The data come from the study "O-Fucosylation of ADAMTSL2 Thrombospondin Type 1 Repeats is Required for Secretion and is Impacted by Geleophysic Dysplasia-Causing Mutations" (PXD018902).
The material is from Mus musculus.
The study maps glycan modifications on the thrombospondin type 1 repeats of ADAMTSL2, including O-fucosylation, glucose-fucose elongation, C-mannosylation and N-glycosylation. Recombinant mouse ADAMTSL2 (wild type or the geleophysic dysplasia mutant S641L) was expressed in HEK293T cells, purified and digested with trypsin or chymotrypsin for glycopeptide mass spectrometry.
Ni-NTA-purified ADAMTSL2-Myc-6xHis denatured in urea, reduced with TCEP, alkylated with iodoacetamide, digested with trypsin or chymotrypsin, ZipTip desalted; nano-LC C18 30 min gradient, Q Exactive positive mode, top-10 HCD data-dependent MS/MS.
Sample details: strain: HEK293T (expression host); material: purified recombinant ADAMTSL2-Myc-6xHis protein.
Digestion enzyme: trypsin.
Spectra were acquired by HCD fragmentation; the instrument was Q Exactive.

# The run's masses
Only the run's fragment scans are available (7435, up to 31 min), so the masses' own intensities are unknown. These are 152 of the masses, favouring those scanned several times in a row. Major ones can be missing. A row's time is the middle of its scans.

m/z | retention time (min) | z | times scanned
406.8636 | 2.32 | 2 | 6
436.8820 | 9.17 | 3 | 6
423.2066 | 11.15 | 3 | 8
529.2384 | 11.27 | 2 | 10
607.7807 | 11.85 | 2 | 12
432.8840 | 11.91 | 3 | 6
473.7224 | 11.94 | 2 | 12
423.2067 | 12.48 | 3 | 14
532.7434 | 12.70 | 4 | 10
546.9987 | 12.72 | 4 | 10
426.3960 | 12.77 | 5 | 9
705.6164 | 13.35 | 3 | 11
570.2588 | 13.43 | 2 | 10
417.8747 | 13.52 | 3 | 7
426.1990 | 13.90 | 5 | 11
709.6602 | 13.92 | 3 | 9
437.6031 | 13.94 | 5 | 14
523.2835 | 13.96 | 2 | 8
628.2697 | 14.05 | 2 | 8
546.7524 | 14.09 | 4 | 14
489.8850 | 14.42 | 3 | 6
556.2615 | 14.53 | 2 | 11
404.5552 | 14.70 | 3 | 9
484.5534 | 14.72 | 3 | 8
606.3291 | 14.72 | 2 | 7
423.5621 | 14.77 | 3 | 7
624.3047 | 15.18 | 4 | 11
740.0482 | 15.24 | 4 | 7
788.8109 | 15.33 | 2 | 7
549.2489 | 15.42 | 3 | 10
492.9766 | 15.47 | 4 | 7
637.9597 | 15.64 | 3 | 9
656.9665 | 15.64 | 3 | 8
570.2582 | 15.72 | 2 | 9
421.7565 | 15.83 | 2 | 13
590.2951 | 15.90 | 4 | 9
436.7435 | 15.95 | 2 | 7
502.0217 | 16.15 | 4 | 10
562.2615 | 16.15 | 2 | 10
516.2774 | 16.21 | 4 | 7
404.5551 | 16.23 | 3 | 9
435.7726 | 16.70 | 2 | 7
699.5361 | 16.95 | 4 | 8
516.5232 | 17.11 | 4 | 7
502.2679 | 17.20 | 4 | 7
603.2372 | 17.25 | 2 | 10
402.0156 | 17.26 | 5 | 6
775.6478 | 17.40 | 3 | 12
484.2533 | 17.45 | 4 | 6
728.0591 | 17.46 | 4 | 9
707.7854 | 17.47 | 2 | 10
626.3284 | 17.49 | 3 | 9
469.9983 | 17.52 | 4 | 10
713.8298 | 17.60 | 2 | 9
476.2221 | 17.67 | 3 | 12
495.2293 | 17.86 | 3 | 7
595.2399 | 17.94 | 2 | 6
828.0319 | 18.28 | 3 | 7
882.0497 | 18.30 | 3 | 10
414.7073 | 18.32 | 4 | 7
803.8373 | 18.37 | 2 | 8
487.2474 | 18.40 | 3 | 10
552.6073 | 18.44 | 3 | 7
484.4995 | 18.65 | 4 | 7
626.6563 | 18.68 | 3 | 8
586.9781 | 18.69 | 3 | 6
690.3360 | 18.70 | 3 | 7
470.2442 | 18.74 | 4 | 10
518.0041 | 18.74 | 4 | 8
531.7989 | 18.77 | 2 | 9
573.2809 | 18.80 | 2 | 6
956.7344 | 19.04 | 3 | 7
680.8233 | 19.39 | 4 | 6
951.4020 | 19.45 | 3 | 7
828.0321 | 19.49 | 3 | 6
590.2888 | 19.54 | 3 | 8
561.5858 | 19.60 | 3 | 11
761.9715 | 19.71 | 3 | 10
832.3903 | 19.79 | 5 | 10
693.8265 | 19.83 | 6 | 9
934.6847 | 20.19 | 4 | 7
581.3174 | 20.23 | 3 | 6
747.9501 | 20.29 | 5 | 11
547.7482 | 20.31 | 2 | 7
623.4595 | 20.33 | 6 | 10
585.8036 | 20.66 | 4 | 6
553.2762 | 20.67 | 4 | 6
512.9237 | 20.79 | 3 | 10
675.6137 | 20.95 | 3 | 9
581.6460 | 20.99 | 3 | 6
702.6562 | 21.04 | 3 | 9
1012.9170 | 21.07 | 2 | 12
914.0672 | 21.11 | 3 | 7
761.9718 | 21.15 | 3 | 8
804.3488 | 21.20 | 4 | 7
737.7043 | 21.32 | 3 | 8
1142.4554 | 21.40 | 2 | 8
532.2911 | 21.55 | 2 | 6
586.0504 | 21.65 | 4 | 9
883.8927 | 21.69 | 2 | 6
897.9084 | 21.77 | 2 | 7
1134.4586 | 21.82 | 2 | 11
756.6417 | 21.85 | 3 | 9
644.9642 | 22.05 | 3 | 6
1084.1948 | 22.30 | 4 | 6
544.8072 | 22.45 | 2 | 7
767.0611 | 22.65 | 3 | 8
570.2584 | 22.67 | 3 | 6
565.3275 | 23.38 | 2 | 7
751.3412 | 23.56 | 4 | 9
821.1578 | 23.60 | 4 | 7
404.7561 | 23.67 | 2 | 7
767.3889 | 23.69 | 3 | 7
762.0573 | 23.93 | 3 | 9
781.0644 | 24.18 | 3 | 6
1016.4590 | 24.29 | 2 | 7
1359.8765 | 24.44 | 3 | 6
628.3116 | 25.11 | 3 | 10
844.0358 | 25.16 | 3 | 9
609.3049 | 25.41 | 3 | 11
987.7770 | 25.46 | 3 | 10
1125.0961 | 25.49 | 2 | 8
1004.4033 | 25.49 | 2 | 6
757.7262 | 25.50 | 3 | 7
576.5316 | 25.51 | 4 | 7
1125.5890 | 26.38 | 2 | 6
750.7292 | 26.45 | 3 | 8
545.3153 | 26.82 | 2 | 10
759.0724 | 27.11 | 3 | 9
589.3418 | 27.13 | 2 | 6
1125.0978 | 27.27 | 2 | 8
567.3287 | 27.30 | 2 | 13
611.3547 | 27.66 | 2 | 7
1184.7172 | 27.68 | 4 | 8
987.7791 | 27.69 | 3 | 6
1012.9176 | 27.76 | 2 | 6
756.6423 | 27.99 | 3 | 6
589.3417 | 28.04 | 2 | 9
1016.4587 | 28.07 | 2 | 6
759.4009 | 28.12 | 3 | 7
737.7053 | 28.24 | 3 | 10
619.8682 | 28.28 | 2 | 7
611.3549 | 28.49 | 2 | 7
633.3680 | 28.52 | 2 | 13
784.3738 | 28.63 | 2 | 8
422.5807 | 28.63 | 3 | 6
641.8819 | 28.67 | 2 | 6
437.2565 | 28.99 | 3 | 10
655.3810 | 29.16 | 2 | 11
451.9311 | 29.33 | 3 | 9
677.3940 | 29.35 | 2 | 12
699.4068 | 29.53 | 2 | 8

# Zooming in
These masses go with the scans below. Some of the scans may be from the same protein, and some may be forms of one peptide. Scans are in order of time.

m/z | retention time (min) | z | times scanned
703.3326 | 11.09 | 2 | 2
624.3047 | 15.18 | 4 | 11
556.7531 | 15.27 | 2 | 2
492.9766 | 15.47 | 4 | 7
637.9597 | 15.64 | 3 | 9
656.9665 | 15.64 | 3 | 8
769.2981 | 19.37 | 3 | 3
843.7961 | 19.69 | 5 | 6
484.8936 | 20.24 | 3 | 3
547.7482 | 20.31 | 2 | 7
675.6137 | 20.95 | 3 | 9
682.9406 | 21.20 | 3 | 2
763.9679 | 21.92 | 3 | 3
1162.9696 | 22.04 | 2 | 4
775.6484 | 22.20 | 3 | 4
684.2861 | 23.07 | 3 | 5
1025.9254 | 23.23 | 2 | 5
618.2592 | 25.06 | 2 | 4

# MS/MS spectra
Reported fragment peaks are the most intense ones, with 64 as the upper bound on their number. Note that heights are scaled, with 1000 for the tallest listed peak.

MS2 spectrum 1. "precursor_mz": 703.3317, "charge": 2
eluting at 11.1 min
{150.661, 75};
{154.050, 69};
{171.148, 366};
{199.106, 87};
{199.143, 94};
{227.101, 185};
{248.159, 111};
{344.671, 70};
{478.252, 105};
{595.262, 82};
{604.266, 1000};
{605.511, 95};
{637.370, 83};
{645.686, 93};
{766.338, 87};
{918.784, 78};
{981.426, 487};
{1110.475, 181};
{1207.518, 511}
Sequence: VVPESQC[+57.0215]QTETK
Chance of being right: 0.99
Other candidates: none close
Source protein: ADAMTS-like protein 2 (Adamtsl2, Q7TSK7)
Annotation: 248.159 y2 +TK; 478.252 y4 +TE; 766.338 y6 +C[+57.0215]Q; 981.426 y8 +SQ; 1110.475 y9 +E; 1207.518 y10 +P; 604.266 y10 2+; 199.143 b2 +VV; 595.262 y10-H2O 2+; 171.148 a2; 199.106 internal PE-CO; 227.101 internal PE

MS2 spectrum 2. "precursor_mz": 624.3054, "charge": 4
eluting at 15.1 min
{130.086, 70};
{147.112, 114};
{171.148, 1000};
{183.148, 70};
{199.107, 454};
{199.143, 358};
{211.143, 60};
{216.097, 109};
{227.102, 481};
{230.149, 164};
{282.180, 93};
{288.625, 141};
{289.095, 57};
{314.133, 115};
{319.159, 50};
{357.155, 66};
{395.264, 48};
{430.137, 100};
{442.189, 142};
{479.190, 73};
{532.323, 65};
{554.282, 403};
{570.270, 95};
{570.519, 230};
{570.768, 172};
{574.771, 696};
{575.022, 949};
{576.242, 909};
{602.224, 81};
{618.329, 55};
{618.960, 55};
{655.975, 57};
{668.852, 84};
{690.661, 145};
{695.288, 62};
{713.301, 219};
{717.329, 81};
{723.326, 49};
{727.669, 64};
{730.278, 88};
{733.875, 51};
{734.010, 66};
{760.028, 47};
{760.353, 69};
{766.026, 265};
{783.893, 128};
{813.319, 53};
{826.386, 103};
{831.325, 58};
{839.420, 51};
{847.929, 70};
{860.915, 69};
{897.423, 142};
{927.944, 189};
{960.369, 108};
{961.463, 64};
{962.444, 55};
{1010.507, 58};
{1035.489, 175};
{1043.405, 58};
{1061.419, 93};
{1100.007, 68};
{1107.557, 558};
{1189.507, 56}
Sequence: VVPESQC[+57.0215]QTETKPLAIHPC[+57.0215]GDK
Chance of being right: 0.99
Other candidates: none close
Source protein: ADAMTS-like protein 2 (Adamtsl2, Q7TSK7)
Annotation: 147.112 y1 +K; 319.159 y3 +GD; 479.190 y4 +C[+57.0215]; 576.242 y5 +P; 288.625 y5 2+; 713.301 y6 +H; 357.155 y6 2+; 826.386 y7 +I; 897.423 y8 +A; 1010.507 y9 +L; 1107.557 y10 +P; 554.282 y10 2+; 618.329 y11 2+ +K; 668.852 y12 2+ +T; 783.893 y14 2+ +TE; 847.929 y15 2+ +Q; 927.944 y16 2+ +C[+57.0215]; 618.960 y16 3+; 1035.489 y18 2+ +SQ; 690.661 y18 3+; 1100.007 y19 2+ +E; 766.026 y20 3+ +P; 574.771 y20 4+; 199.143 b2 +VV; 130.086 y1-NH3; 695.288 y6-H2O; 839.420 y15-NH3 2+; 171.148 a2; 183.148 internal PL-CO; 199.107 internal PE-CO; 211.143 internal PL; 216.097 internal SQ; 227.102 internal PE; 230.149 internal TK; 282.180 internal PLA; 289.095 internal QC[+57.0215]; 314.133 internal PES; 395.264 internal PLAI; 430.137 internal PC[+57.0215]GD; 442.189 internal PESQ; 532.323 internal PLAIH; 602.224 internal PESQC[+57.0215]; 730.278 internal PESQC[+57.0215]Q; 575.022 y20 4+ iso1

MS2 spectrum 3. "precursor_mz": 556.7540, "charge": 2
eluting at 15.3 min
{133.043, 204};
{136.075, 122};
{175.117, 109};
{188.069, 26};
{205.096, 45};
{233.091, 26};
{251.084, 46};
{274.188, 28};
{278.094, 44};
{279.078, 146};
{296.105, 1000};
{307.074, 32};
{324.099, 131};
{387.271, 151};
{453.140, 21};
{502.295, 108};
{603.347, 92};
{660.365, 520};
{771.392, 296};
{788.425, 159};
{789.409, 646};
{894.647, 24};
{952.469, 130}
Sequence: C[+57.0215]YQ[+0.9840]GTDIVR
Chance of being right: 0.99
Other candidates: none close
Source protein: ADAMTS-like protein 2 (Adamtsl2, Q7TSK7)
Annotation: 175.117 y1 +R; 274.188 y2 +V; 387.271 y3 +I; 502.295 y4 +D; 603.347 y5 +T; 660.365 y6 +G; 789.409 y7 +Q[+0.9840]; 952.469 y8 +Y; 324.099 b2 +C[+57.0215]Y; 453.140 b3 +Q[+0.9840]; 771.392 y7-H2O; 133.043 a1; 296.105 a2; 136.075 imm Y

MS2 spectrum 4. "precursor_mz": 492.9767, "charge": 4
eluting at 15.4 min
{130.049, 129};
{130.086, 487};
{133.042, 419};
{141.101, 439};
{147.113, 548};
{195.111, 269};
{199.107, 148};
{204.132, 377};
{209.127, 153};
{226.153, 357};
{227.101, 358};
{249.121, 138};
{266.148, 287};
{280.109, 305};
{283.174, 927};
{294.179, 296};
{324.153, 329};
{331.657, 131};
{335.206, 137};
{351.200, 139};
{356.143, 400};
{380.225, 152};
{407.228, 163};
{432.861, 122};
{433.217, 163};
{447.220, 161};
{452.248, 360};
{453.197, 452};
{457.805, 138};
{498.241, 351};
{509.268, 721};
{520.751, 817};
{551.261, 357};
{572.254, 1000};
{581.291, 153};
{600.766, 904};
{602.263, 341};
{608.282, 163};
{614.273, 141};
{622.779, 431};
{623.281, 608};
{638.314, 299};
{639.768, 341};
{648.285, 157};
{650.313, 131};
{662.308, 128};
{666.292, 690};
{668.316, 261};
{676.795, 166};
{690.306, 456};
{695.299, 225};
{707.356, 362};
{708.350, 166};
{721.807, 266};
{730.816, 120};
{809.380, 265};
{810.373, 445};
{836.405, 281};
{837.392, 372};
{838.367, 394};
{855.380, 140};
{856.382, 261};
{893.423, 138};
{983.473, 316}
Sequence: [+57.0215]-KPPEESTC[+57.0215]FERPC[+57.0215]FK
Chance of being right: 0.45
Other candidates: K[+57.0215]PPEESTC[+57.0215]FERPC[+57.0215]FK - 0.25
Positional isomers that this scan does not fully resolve.
Source protein: ADAMTS-like protein 2 (Adamtsl2, Q7TSK7), if the peptide is right
Annotation (top candidate): 147.113 y1 +K; 294.179 y2 +F; 551.261 y4 +PC[+57.0215]; 707.356 y5 +R; 836.405 y6 +E; 983.473 y7 +F; 572.254 y8 2+ +C[+57.0215]; 622.779 y9 2+ +T; 666.292 y10 2+ +S; 730.816 y11 2+ +E; 283.174 b2 +[+57.0215]-KP; 380.225 b3 +P; 509.268 b4 +E; 638.314 b5 +E; 838.367 b13 2+; 130.086 y1-NH3; 614.273 y9-NH3 2+; 721.807 y11-H2O 2+; 266.148 b2-NH3; 195.111 internal PP; 199.107 internal PE-CO; 227.101 internal PE; 324.153 internal PPE; 356.143 internal PEE; 433.217 internal FER; 453.197 internal PPEE; 133.042 imm C(cam); 623.281 y9 2+ iso1

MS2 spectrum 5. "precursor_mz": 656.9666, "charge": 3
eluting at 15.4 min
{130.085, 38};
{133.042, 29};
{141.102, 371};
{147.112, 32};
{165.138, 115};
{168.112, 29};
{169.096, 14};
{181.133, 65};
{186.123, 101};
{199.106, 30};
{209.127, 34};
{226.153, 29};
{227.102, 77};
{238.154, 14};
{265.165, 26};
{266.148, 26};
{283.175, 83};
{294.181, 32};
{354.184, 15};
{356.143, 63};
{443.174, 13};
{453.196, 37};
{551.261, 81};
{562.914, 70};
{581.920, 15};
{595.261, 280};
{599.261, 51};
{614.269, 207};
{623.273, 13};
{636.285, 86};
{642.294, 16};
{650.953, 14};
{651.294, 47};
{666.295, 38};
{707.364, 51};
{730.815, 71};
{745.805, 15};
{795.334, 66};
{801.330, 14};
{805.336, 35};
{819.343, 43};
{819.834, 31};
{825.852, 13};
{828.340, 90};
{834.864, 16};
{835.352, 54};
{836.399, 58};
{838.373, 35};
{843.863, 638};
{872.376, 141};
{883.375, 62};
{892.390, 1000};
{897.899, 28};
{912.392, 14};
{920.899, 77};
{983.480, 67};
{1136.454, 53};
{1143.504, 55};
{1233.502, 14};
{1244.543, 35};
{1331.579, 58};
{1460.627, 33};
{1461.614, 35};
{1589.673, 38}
Sequence: [+57.0215]-KPPEESTC[+57.0215]FERPC[+57.0215]FK
Chance of being right: 0.55
Other candidates: K[+57.0215]PPEESTC[+57.0215]FERPC[+57.0215]FK - 0.35
Positional isomers that this scan does not fully resolve.
Source protein: ADAMTS-like protein 2 (Adamtsl2, Q7TSK7)
Annotation (top candidate): 147.112 y1 +K; 294.181 y2 +F; 551.261 y4 +PC[+57.0215]; 707.364 y5 +R; 354.184 y5 2+; 836.399 y6 +E; 983.480 y7 +F; 1143.504 y8 +C[+57.0215]; 1244.543 y9 +T; 1331.579 y10 +S; 666.295 y10 2+; 1460.627 y11 +E; 730.815 y11 2+; 1589.673 y12 +E; 795.334 y12 2+; 843.863 y13 2+ +P; 562.914 y13 3+; 892.390 y14 2+ +P; 595.261 y14 3+; 186.123 b1 +[+57.0215]-K; 283.175 b2 +P; 130.085 y1-NH3; 614.269 y9-NH3 2+; 834.864 y13-H2O 2+; 835.352 y13-NH3 2+; 883.375 y14-H2O 2+; 265.165 b2-H2O; 266.148 b2-NH3; 651.294 p-NH3 3+; 199.106 internal PE-CO; 227.102 internal PE; 356.143 internal PEE; 443.174 internal PEES; 453.196 internal PPEE; 133.042 imm C(cam)

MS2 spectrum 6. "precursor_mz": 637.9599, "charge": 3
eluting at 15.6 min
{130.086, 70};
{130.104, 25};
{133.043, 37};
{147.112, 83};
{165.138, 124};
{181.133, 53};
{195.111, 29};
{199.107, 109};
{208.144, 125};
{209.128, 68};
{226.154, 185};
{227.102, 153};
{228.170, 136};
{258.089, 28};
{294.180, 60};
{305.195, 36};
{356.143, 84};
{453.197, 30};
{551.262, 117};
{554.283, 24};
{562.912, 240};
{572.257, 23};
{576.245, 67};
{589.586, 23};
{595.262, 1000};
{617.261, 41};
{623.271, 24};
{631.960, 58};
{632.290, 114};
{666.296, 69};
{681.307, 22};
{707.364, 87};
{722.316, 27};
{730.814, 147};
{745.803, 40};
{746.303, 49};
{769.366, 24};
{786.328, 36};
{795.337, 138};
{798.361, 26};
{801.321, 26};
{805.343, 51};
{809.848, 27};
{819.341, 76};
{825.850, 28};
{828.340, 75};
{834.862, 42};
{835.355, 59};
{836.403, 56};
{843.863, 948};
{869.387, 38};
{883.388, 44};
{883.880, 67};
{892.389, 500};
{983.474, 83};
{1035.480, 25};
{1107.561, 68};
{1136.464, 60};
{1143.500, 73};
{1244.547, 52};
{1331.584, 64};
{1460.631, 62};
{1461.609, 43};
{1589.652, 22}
Sequence: KPPEESTC[+57.0215]FERPC[+57.0215]FK
Chance of being right: 0.99
Other candidates: none close
Source protein: ADAMTS-like protein 2 (Adamtsl2, Q7TSK7)
Annotation: 147.112 y1 +K; 294.180 y2 +F; 551.262 y4 +PC[+57.0215]; 707.364 y5 +R; 836.403 y6 +E; 983.474 y7 +F; 1143.500 y8 +C[+57.0215]; 572.257 y8 2+; 1244.547 y9 +T; 1331.584 y10 +S; 666.296 y10 2+; 1460.631 y11 +E; 730.814 y11 2+; 1589.652 y12 +E; 795.337 y12 2+; 843.863 y13 2+ +P; 562.912 y13 3+; 892.389 y14 2+ +P; 595.262 y14 3+; 226.154 b2 +KP; 769.366 b7; 681.307 b11 2+; 809.848 b13 2+ +PC[+57.0215]; 883.388 b14 2+ +F; 130.086 y1-NH3; 786.328 y12-H2O 2+; 834.862 y13-H2O 2+; 835.355 y13-NH3 2+; 883.880 y14-NH3 2+; 208.144 b2-H2O; 209.128 b2-NH3; 305.195 b3-H2O; 631.960 p-H2O 3+; 632.290 p-NH3 3+; 195.111 internal PP; 199.107 internal PE-CO; 227.102 internal PE; 258.089 internal PC[+57.0215]; 356.143 internal PEE; 453.197 internal PPEE; 133.043 imm C(cam)

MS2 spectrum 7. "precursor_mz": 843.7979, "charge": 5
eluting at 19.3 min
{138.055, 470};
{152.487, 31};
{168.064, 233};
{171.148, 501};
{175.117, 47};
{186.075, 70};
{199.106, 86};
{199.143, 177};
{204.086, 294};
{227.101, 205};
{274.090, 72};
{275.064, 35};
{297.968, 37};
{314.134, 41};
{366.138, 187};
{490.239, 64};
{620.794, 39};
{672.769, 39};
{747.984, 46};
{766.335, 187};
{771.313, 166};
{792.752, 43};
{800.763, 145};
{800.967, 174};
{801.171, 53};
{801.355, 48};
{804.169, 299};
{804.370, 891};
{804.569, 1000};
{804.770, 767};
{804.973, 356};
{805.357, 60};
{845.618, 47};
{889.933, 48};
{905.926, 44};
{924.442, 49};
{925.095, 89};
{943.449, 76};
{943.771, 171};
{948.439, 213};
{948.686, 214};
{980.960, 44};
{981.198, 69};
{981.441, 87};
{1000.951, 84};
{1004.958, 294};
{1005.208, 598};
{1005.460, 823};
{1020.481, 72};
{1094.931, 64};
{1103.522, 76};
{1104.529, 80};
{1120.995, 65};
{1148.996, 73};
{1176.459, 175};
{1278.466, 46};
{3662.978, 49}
Sequence: VVPESQC[+57.0215]QTETKPLAIHPC[+57.0215]GD[+57.0215]KNC[+57.0215]PAHWLAQDWER
Chance of being right: 0.25
Other candidates: VVPESQC[+57.0215]QTETKPLAIHPC[+57.0215]GDK[+57.0215]NC[+57.0215]PAHWLAQDWER - 0.05
Positional isomers that this scan does not fully resolve.
Source protein: ADAMTS-like protein 2 (Adamtsl2, Q7TSK7), if the peptide is right
Annotation (top candidate): 175.117 y1 +R; 490.239 y3 +WE; 1103.522 y8; 620.794 y9 2+ +H; 905.926 y14 2+; 1148.996 y18 2+; 766.335 y18 3+; 943.449 y23 3+; 804.169 y33 5+; 199.143 b2 +VV; 171.148 a2; 314.134 internal PES; 804.370 y33 5+ iso1; 804.569 y33 5+ iso2; 804.770 y33 5+ iso3; 1104.529 y8 iso1

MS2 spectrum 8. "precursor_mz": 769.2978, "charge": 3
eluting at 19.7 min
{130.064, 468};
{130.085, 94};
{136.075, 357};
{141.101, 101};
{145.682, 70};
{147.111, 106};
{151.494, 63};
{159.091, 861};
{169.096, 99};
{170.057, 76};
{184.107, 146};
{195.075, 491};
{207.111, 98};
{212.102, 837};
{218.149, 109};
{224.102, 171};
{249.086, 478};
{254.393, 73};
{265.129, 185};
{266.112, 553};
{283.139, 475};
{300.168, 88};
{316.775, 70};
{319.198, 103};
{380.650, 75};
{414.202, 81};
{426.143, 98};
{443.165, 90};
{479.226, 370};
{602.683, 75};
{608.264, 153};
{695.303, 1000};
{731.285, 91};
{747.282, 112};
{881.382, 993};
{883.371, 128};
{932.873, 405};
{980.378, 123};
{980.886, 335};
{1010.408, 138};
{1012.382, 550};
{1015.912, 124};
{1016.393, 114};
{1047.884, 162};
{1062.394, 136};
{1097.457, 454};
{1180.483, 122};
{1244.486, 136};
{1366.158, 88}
Sequence: NPAC[+57.0215]GPQWEM[+15.9949]SEWSEC[+57.0215]TAK plus a sodium ion in place of a proton (+21.982 Da), site not determined
Chance of being right: 0.90
Other candidates: none close
Source protein: ADAMTS-like protein 2 (Adamtsl2, Q7TSK7)
Annotation: 147.111 y1 +K; 218.149 y2 +A; 319.198 y3 +T; 479.226 y4 +C[+57.0215]; 608.264 y5 +E; 695.303 y6 +S; 881.382 y7 +W; 1010.408 y8 +E; 1097.457 y9 +S; 1244.486 y10 +M[+15.9949]; 1012.382 y16 2+; 1047.884 y17 2+ +A; 731.285 y18 3+ +P; 212.102 b2 +NP; 283.139 b3 +A; 443.165 b4 +C[+57.0215]; 1062.394 b9; 130.085 y1-NH3; 1180.483 y10-CH4SO; 980.378 y16-CH4SO 2+; 195.075 b2-NH3; 265.129 b3-H2O; 266.112 b3-NH3; 426.143 b4-NH3; 184.107 a2; 141.101 internal PA-CO; 169.096 internal PA; 159.091 imm W

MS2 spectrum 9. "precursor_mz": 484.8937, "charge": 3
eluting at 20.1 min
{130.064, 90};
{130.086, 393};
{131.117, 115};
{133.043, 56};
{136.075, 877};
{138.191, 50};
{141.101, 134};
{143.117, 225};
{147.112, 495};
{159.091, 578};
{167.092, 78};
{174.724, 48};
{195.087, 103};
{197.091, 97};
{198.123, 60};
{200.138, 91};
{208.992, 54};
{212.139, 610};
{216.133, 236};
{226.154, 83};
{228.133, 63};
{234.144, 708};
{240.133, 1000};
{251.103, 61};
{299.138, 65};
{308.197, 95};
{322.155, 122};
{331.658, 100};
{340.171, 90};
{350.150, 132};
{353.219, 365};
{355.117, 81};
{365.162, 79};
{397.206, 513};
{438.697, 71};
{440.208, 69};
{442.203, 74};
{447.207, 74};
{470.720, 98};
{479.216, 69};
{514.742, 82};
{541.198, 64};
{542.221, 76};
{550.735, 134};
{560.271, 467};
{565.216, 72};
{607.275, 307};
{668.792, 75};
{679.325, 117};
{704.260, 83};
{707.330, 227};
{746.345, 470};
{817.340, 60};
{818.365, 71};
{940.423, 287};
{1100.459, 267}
Sequence: [+26.0157]-VNLC[+57.0215]GHWYYSK
Chance of being right: 0.90
Other candidates: none close
Source protein: ADAMTS-like protein 2 (Adamtsl2, Q7TSK7)
Annotation: 147.112 y1 +K; 234.144 y2 +S; 397.206 y3 +Y; 560.271 y4 +Y; 746.345 y5 +W; 442.203 y6 2+ +H; 940.423 y7 +G; 470.720 y7 2+; 1100.459 y8 +C[+57.0215]; 550.735 y8 2+; 607.275 y9 2+ +L; 240.133 b2 +[+26.0157]-VN; 353.219 b3 +L; 707.330 b6 +C[+57.0215]GH; 447.207 b7 2+ +W; 130.086 y1-NH3; 216.133 y2-H2O; 365.162 y5-NH3 2+; 542.221 y8-NH3 2+; 438.697 b7-NH3 2+; 212.139 a2; 479.216 p-NH3 3+; 167.092 internal GH-CO; 195.087 internal GH; 200.138 internal NL-CO; 228.133 internal NL; 251.103 internal YS; 322.155 internal WY-CO; 350.150 internal WY; 355.117 internal C[+57.0215]GH; 541.198 internal C[+57.0215]GHW; 133.043 imm C(cam); 136.075 imm Y; 159.091 imm W

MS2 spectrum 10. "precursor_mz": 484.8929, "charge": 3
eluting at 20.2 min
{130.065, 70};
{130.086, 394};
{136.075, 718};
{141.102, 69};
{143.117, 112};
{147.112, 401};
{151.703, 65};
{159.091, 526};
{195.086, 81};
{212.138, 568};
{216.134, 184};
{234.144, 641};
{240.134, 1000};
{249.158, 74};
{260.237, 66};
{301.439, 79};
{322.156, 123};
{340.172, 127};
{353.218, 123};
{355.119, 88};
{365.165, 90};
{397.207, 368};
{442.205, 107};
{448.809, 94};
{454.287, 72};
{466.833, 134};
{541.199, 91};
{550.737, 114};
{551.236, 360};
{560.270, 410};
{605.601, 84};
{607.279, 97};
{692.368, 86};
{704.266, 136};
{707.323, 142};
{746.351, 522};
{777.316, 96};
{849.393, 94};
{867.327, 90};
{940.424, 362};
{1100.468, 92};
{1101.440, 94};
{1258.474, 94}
The same precursor as scan 9 and at about the same time. The peaks in common include scan 9's y3, y4, y5, y6 2+, y7, y8, y8 2+ and y9 2+.
Sequence: [+26.0157]-VNLC[+57.0215]GHWYYSK
Chance of being right: 0.90
Other candidates: none close
Source protein: ADAMTS-like protein 2 (Adamtsl2, Q7TSK7)
Annotation: 147.112 y1 +K; 234.144 y2 +S; 397.207 y3 +Y; 560.270 y4 +Y; 746.351 y5 +W; 442.205 y6 2+ +H; 940.424 y7 +G; 1100.468 y8 +C[+57.0215]; 550.737 y8 2+; 607.279 y9 2+ +L; 240.134 b2 +[+26.0157]-VN; 353.218 b3 +L; 707.323 b6 +C[+57.0215]GH; 130.086 y1-NH3; 216.134 y2-H2O; 365.165 y5-NH3 2+; 212.138 a2; 195.086 internal GH; 355.119 internal C[+57.0215]GH; 541.199 internal C[+57.0215]GHW; 136.075 imm Y; 159.091 imm W

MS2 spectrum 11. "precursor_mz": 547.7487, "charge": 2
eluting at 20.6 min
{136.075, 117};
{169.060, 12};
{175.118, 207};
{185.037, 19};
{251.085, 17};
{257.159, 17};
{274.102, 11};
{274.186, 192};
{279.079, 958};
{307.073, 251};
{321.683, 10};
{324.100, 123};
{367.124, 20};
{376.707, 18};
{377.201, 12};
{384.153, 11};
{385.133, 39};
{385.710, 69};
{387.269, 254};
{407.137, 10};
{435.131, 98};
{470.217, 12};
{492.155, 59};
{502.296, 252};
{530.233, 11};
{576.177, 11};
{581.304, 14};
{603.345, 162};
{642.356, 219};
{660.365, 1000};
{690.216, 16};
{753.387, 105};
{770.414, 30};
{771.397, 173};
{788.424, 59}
Against scan 3, this peptide measures about 18.01 Da lighter. Recurring here: scan 3's y1, y2, y3, y4, y5 and y6. Shifted by that mass: that scan's b3 to 435.131.
Sequence: C[+39.9949]YQGTDIVR
Chance of being right: 0.75
Other candidates: none close
Source protein: ADAMTS-like protein 2 (Adamtsl2, Q7TSK7), if the peptide is right
Annotation: 175.118 y1 +R; 274.186 y2 +V; 387.269 y3 +I; 502.296 y4 +D; 603.345 y5 +T; 660.365 y6 +G; 788.424 y7 +Q; 307.073 b2 +C[+39.9949]Y; 435.131 b3 +Q; 492.155 b4 +G; 257.159 y2-NH3; 642.356 y6-H2O; 321.683 y6-H2O 2+; 770.414 y7-H2O; 771.397 y7-NH3; 385.710 y7-H2O 2+; 576.177 b5-NH3; 690.216 b6-H2O; 279.079 a2; 407.137 a3; 274.102 internal GTD; 136.075 imm Y

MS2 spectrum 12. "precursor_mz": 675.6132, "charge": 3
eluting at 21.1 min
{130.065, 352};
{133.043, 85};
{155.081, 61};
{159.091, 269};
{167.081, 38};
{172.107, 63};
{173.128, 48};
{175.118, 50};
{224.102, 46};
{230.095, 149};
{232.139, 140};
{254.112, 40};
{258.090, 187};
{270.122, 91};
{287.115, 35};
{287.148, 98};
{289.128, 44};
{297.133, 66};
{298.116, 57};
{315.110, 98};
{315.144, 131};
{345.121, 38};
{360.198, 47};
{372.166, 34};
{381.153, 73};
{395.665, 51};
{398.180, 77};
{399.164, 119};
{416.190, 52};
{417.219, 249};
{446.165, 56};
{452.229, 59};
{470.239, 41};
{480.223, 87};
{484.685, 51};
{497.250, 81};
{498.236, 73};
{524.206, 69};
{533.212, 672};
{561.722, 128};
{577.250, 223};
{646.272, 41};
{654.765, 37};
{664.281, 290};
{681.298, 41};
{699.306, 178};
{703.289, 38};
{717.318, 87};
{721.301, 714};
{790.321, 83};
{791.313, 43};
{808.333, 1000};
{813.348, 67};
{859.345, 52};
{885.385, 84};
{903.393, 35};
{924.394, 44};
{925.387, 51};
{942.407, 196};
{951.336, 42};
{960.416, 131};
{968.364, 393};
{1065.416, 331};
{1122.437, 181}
Sequence: QWTVSDWGPC[+57.0215]SGSC[+57.0215]GQGR
Chance of being right: 0.99
Other candidates: none close
Source protein: ADAMTS-like protein 2 (Adamtsl2, Q7TSK7)
Annotation: 175.118 y1 +R; 232.139 y2 +G; 360.198 y3 +Q; 417.219 y4 +G; 577.250 y5 +C[+57.0215]; 289.128 y5 2+; 664.281 y6 +S; 721.301 y7 +G; 808.333 y8 +S; 968.364 y9 +C[+57.0215]; 484.685 y9 2+; 1065.416 y10 +P; 533.212 y10 2+; 1122.437 y11 +G; 561.722 y11 2+; 654.765 y12 2+ +W; 315.144 b2 +QW; 416.190 b3 +T; 717.318 b6 +VSD; 903.393 b7 +W; 960.416 b8 +G; 646.272 y6-H2O; 703.289 y7-H2O; 790.321 y8-H2O; 791.313 y8-NH3; 395.665 y8-H2O 2+; 951.336 y9-NH3; 524.206 y10-H2O 2+; 297.133 b2-H2O; 298.116 b2-NH3; 398.180 b3-H2O; 399.164 b3-NH3; 497.250 b4-H2O; 498.236 b4-NH3; 699.306 b6-H2O; 885.385 b7-H2O; 942.407 b8-H2O; 287.148 a2; 155.081 internal GP; 230.095 internal PC[+57.0215]-CO; 258.090 internal PC[+57.0215]; 315.110 internal GPC[+57.0215]; 345.121 internal PC[+57.0215]S; 446.165 internal SDWG; 133.043 imm C(cam); 159.091 imm W

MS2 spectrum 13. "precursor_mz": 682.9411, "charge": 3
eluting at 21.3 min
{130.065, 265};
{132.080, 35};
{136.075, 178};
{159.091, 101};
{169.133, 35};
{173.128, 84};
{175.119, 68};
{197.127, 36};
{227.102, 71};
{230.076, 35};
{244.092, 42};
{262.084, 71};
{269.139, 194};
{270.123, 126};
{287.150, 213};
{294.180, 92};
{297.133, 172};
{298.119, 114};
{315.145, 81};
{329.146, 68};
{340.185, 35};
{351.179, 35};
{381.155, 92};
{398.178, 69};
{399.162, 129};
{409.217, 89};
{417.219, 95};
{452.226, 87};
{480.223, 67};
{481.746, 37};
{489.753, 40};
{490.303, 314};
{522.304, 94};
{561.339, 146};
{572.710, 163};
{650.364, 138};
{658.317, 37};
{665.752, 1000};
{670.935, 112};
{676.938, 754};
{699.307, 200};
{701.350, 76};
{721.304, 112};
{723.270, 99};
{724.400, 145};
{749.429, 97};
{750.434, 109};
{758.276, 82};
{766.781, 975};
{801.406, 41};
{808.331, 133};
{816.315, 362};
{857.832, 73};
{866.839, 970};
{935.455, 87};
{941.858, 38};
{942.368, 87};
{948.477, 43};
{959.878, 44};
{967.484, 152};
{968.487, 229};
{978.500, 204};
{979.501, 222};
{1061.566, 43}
Sequence: no confident match

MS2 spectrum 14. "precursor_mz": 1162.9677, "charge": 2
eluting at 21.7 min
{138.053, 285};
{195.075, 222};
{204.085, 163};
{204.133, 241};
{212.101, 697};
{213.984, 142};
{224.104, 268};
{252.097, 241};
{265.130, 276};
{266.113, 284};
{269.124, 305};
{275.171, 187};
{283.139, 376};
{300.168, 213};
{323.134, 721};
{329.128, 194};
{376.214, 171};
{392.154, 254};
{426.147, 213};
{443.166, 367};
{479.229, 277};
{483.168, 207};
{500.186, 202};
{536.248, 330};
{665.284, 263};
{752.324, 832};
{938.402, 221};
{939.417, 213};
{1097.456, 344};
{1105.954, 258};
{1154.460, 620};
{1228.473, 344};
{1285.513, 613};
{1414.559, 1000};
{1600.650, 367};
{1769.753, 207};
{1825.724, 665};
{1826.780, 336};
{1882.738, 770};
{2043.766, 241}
Sequence: not identified

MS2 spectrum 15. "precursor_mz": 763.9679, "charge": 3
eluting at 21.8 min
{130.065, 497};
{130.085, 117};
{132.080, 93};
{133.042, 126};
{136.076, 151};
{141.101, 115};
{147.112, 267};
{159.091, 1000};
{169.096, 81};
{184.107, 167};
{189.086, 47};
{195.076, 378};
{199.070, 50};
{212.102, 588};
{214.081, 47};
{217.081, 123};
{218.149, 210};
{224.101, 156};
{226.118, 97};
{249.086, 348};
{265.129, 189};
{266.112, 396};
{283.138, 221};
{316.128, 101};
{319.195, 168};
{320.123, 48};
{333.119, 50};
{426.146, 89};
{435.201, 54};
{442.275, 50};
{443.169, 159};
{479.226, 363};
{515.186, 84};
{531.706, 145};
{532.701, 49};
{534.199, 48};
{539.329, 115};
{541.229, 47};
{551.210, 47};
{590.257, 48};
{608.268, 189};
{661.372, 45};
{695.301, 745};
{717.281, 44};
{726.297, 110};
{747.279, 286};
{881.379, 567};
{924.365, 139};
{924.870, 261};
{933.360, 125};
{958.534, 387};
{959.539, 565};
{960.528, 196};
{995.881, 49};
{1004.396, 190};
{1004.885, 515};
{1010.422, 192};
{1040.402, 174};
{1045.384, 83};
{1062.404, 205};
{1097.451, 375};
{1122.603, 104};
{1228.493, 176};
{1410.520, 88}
Sequence: no confident match

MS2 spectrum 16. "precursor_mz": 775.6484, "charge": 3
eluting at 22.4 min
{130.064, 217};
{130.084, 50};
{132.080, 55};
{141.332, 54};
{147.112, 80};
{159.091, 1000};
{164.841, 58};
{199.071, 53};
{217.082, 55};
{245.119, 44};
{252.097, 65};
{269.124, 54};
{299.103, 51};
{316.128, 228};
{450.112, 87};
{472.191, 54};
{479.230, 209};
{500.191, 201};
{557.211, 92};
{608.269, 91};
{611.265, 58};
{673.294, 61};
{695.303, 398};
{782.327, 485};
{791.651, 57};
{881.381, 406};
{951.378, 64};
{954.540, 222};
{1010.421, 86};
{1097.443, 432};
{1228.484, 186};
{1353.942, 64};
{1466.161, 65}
Against scan 8, this peptide measures about 19.05 Da heavier. The peaks in common include that scan's y1, y4, y5, y6, y7 and y8.
Sequence: [+57.0215]-NPAC[+57.0215]GPQWEMSEWSEC[+57.0215]TAK
Chance of being right: 0.70
Other candidates: none close
Source protein: ADAMTS-like protein 2 (Adamtsl2, Q7TSK7), if the peptide is right
Annotation: 147.112 y1 +K; 479.230 y4 +C[+57.0215]TA; 608.269 y5 +E; 695.303 y6 +S; 881.381 y7 +W; 1010.421 y8 +E; 269.124 b2 +[+57.0215]-NP; 500.191 b4 +AC[+57.0215]; 557.211 b5 +G; 782.327 b7 +PQ; 1097.443 b9 +WE; 1228.484 b10 +M; 130.084 y1-NH3; 252.097 b2-NH3; 951.378 b8-NH3; 199.071 internal SE-H2O; 217.082 internal SE; 316.128 internal WE; 159.091 imm W

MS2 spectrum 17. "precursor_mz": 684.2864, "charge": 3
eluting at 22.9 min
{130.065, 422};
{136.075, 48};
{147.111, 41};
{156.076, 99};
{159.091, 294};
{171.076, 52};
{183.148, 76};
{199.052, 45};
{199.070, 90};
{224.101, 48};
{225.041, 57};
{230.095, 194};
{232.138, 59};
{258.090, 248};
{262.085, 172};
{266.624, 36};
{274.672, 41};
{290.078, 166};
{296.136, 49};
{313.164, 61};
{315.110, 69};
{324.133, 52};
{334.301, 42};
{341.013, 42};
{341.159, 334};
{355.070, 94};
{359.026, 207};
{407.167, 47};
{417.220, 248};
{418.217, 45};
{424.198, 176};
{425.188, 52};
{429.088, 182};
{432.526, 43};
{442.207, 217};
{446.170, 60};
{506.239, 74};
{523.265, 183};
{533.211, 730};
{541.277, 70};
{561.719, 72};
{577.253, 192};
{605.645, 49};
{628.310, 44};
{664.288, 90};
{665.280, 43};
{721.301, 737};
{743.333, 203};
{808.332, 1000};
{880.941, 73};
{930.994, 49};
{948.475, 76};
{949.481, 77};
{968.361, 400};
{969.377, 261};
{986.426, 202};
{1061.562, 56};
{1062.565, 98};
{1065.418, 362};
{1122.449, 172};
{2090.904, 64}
Relative to scan 12, this peptide measures about 26.02 Da heavier. The peaks in common include that scan's y6, y7, y8, y9, y10, y10 2+, y11 and y11 2+. Shifted by that mass: scan 12's b2 to 341.159, b3 to 442.207, b6 to 743.333, b8 to 986.426.
Sequence: [+26.0157]-QWTVSDWGPC[+57.0215]SGSC[+57.0215]GQGR
Chance of being right: 0.90
Other candidates: none close
Source protein: ADAMTS-like protein 2 (Adamtsl2, Q7TSK7)
Annotation: 232.138 y2 +GR; 417.220 y4 +GQ; 577.253 y5 +C[+57.0215]; 664.288 y6 +S; 721.301 y7 +G; 808.332 y8 +S; 968.361 y9 +C[+57.0215]; 1065.418 y10 +P; 533.211 y10 2+; 1122.449 y11 +G; 561.719 y11 2+; 341.159 b2 +[+26.0157]-QW; 442.207 b3 +T; 541.277 b4 +V; 628.310 b5 +S; 743.333 b6 +D; 986.426 b8 +WG; 324.133 b2-NH3; 424.198 b3-H2O; 425.188 b3-NH3; 523.265 b4-H2O; 313.164 a2; 230.095 internal PC[+57.0215]-CO; 258.090 internal PC[+57.0215]; 315.110 internal GPC[+57.0215]; 159.091 imm W

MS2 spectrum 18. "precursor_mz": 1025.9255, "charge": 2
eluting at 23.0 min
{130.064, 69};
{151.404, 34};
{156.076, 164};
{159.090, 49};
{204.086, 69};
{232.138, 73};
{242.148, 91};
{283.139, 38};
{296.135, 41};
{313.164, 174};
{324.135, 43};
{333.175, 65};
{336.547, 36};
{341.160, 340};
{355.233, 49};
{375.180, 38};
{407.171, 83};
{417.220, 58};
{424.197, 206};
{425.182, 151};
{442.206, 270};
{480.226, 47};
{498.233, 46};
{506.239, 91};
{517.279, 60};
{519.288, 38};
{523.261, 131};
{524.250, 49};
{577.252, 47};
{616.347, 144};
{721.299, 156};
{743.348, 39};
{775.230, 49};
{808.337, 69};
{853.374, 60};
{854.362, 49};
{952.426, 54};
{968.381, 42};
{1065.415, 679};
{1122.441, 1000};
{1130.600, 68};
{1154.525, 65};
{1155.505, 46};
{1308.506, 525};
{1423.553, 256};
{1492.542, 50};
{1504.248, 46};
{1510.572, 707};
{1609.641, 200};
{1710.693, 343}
Same neutral mass as scan 17, at another charge and at about the same time. Recurring here: scan 17's y2, y4, y5, y7, y8, y9, y10 and y11.
Sequence: [+26.0157]-QWTVSDWGPC[+57.0215]SGSC[+57.0215]GQGR
Chance of being right: 0.75
Other candidates: none close
Source protein: ADAMTS-like protein 2 (Adamtsl2, Q7TSK7), if the peptide is right
Annotation: 232.138 y2 +GR; 417.220 y4 +GQ; 577.252 y5 +C[+57.0215]; 721.299 y7 +GS; 808.337 y8 +S; 968.381 y9 +C[+57.0215]; 1065.415 y10 +P; 1122.441 y11 +G; 1308.506 y12 +W; 1423.553 y13 +D; 1510.572 y14 +S; 1609.641 y15 +V; 1710.693 y16 +T; 341.160 b2 +[+26.0157]-QW; 442.206 b3 +T; 743.348 b6 +VSD; 1492.542 y14-H2O; 324.135 b2-NH3; 424.197 b3-H2O; 425.182 b3-NH3; 523.261 b4-H2O; 524.250 b4-NH3; 313.164 a2; 159.090 imm W

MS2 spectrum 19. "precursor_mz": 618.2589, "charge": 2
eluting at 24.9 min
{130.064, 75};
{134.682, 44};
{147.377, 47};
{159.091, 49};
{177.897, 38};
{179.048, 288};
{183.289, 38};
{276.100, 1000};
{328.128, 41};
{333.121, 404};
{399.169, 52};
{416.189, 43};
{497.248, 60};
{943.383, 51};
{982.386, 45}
Against scan 12, this peptide measures about 789.31 Da lighter. Recurring here: that scan's b3. Moved by the same mass: scan 12's y9 to 179.048 (y1 here), y10 to 276.100 (y2 here), y11 to 333.121 (y3 here).
Sequence: QWTVSDWGPC[+57.0215]
Chance of being right: 0.80
Other candidates: none close
Source protein: ADAMTS-like protein 2 (Adamtsl2, Q7TSK7), if the peptide is right
Annotation: 179.048 y1 +C[+57.0215]; 276.100 y2 +P; 333.121 y3 +G; 416.189 b3 +QWT; 399.169 b3-NH3; 497.248 b4-H2O; 943.383 b8-NH3; 159.091 imm W

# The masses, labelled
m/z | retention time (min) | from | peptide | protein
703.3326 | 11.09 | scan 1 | VVPESQC[+57.0215]QTETK | Adamtsl2
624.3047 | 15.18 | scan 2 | VVPESQC[+57.0215]QTETKPLAIHPC[+57.0215]GDK | Adamtsl2
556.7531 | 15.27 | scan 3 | C[+57.0215]YQ[+0.9840]GTDIVR | Adamtsl2
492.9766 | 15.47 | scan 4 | [+57.0215]-KPPEESTC[+57.0215]FERPC[+57.0215]FK (only a guess) | Adamtsl2, if the peptide is right
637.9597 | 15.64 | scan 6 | KPPEESTC[+57.0215]FERPC[+57.0215]FK | Adamtsl2
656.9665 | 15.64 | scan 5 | [+57.0215]-KPPEESTC[+57.0215]FERPC[+57.0215]FK (site uncertain) | Adamtsl2
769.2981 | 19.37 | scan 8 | NPAC[+57.0215]GPQWEM[+15.9949]SEWSEC[+57.0215]TAK and a sodium ion in place of a proton (+21.982 Da), position not fixed by the fragments | Adamtsl2
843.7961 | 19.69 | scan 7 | VVPESQC[+57.0215]QTETKPLAIHPC[+57.0215]GD[+57.0215]KNC[+57.0215]PAHWLAQDWER (only a guess) | Adamtsl2, if the peptide is right
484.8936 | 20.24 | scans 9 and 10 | [+26.0157]-VNLC[+57.0215]GHWYYSK | Adamtsl2
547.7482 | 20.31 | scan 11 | C[+39.9949]YQGTDIVR (uncertain) | Adamtsl2, if the peptide is right
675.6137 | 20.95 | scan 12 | QWTVSDWGPC[+57.0215]SGSC[+57.0215]GQGR | Adamtsl2
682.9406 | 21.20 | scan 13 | unassigned | -
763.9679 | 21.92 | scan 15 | unassigned | -
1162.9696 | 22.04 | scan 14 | unassigned | -
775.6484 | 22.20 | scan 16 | [+57.0215]-NPAC[+57.0215]GPQWEMSEWSEC[+57.0215]TAK (uncertain) | Adamtsl2, if the peptide is right
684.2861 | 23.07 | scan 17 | [+26.0157]-QWTVSDWGPC[+57.0215]SGSC[+57.0215]GQGR | Adamtsl2
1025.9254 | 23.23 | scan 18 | [+26.0157]-QWTVSDWGPC[+57.0215]SGSC[+57.0215]GQGR (uncertain) | Adamtsl2, if the peptide is right
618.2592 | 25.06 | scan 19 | QWTVSDWGPC[+57.0215] (uncertain) | Adamtsl2, if the peptide is right

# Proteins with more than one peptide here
- Scans 1, 2, 3, 5, 6, 8, 9, 10, 12 and 17: 7 peptides of ADAMTS-like protein 2 (Adamtsl2, Q7TSK7). These scans cover residues 688-706, 746-763, 777-798, 848-862, 886-894 and 936-946 of its 957 residues. Scans 4, 7, 11, 16, 18 and 19 may belong here too.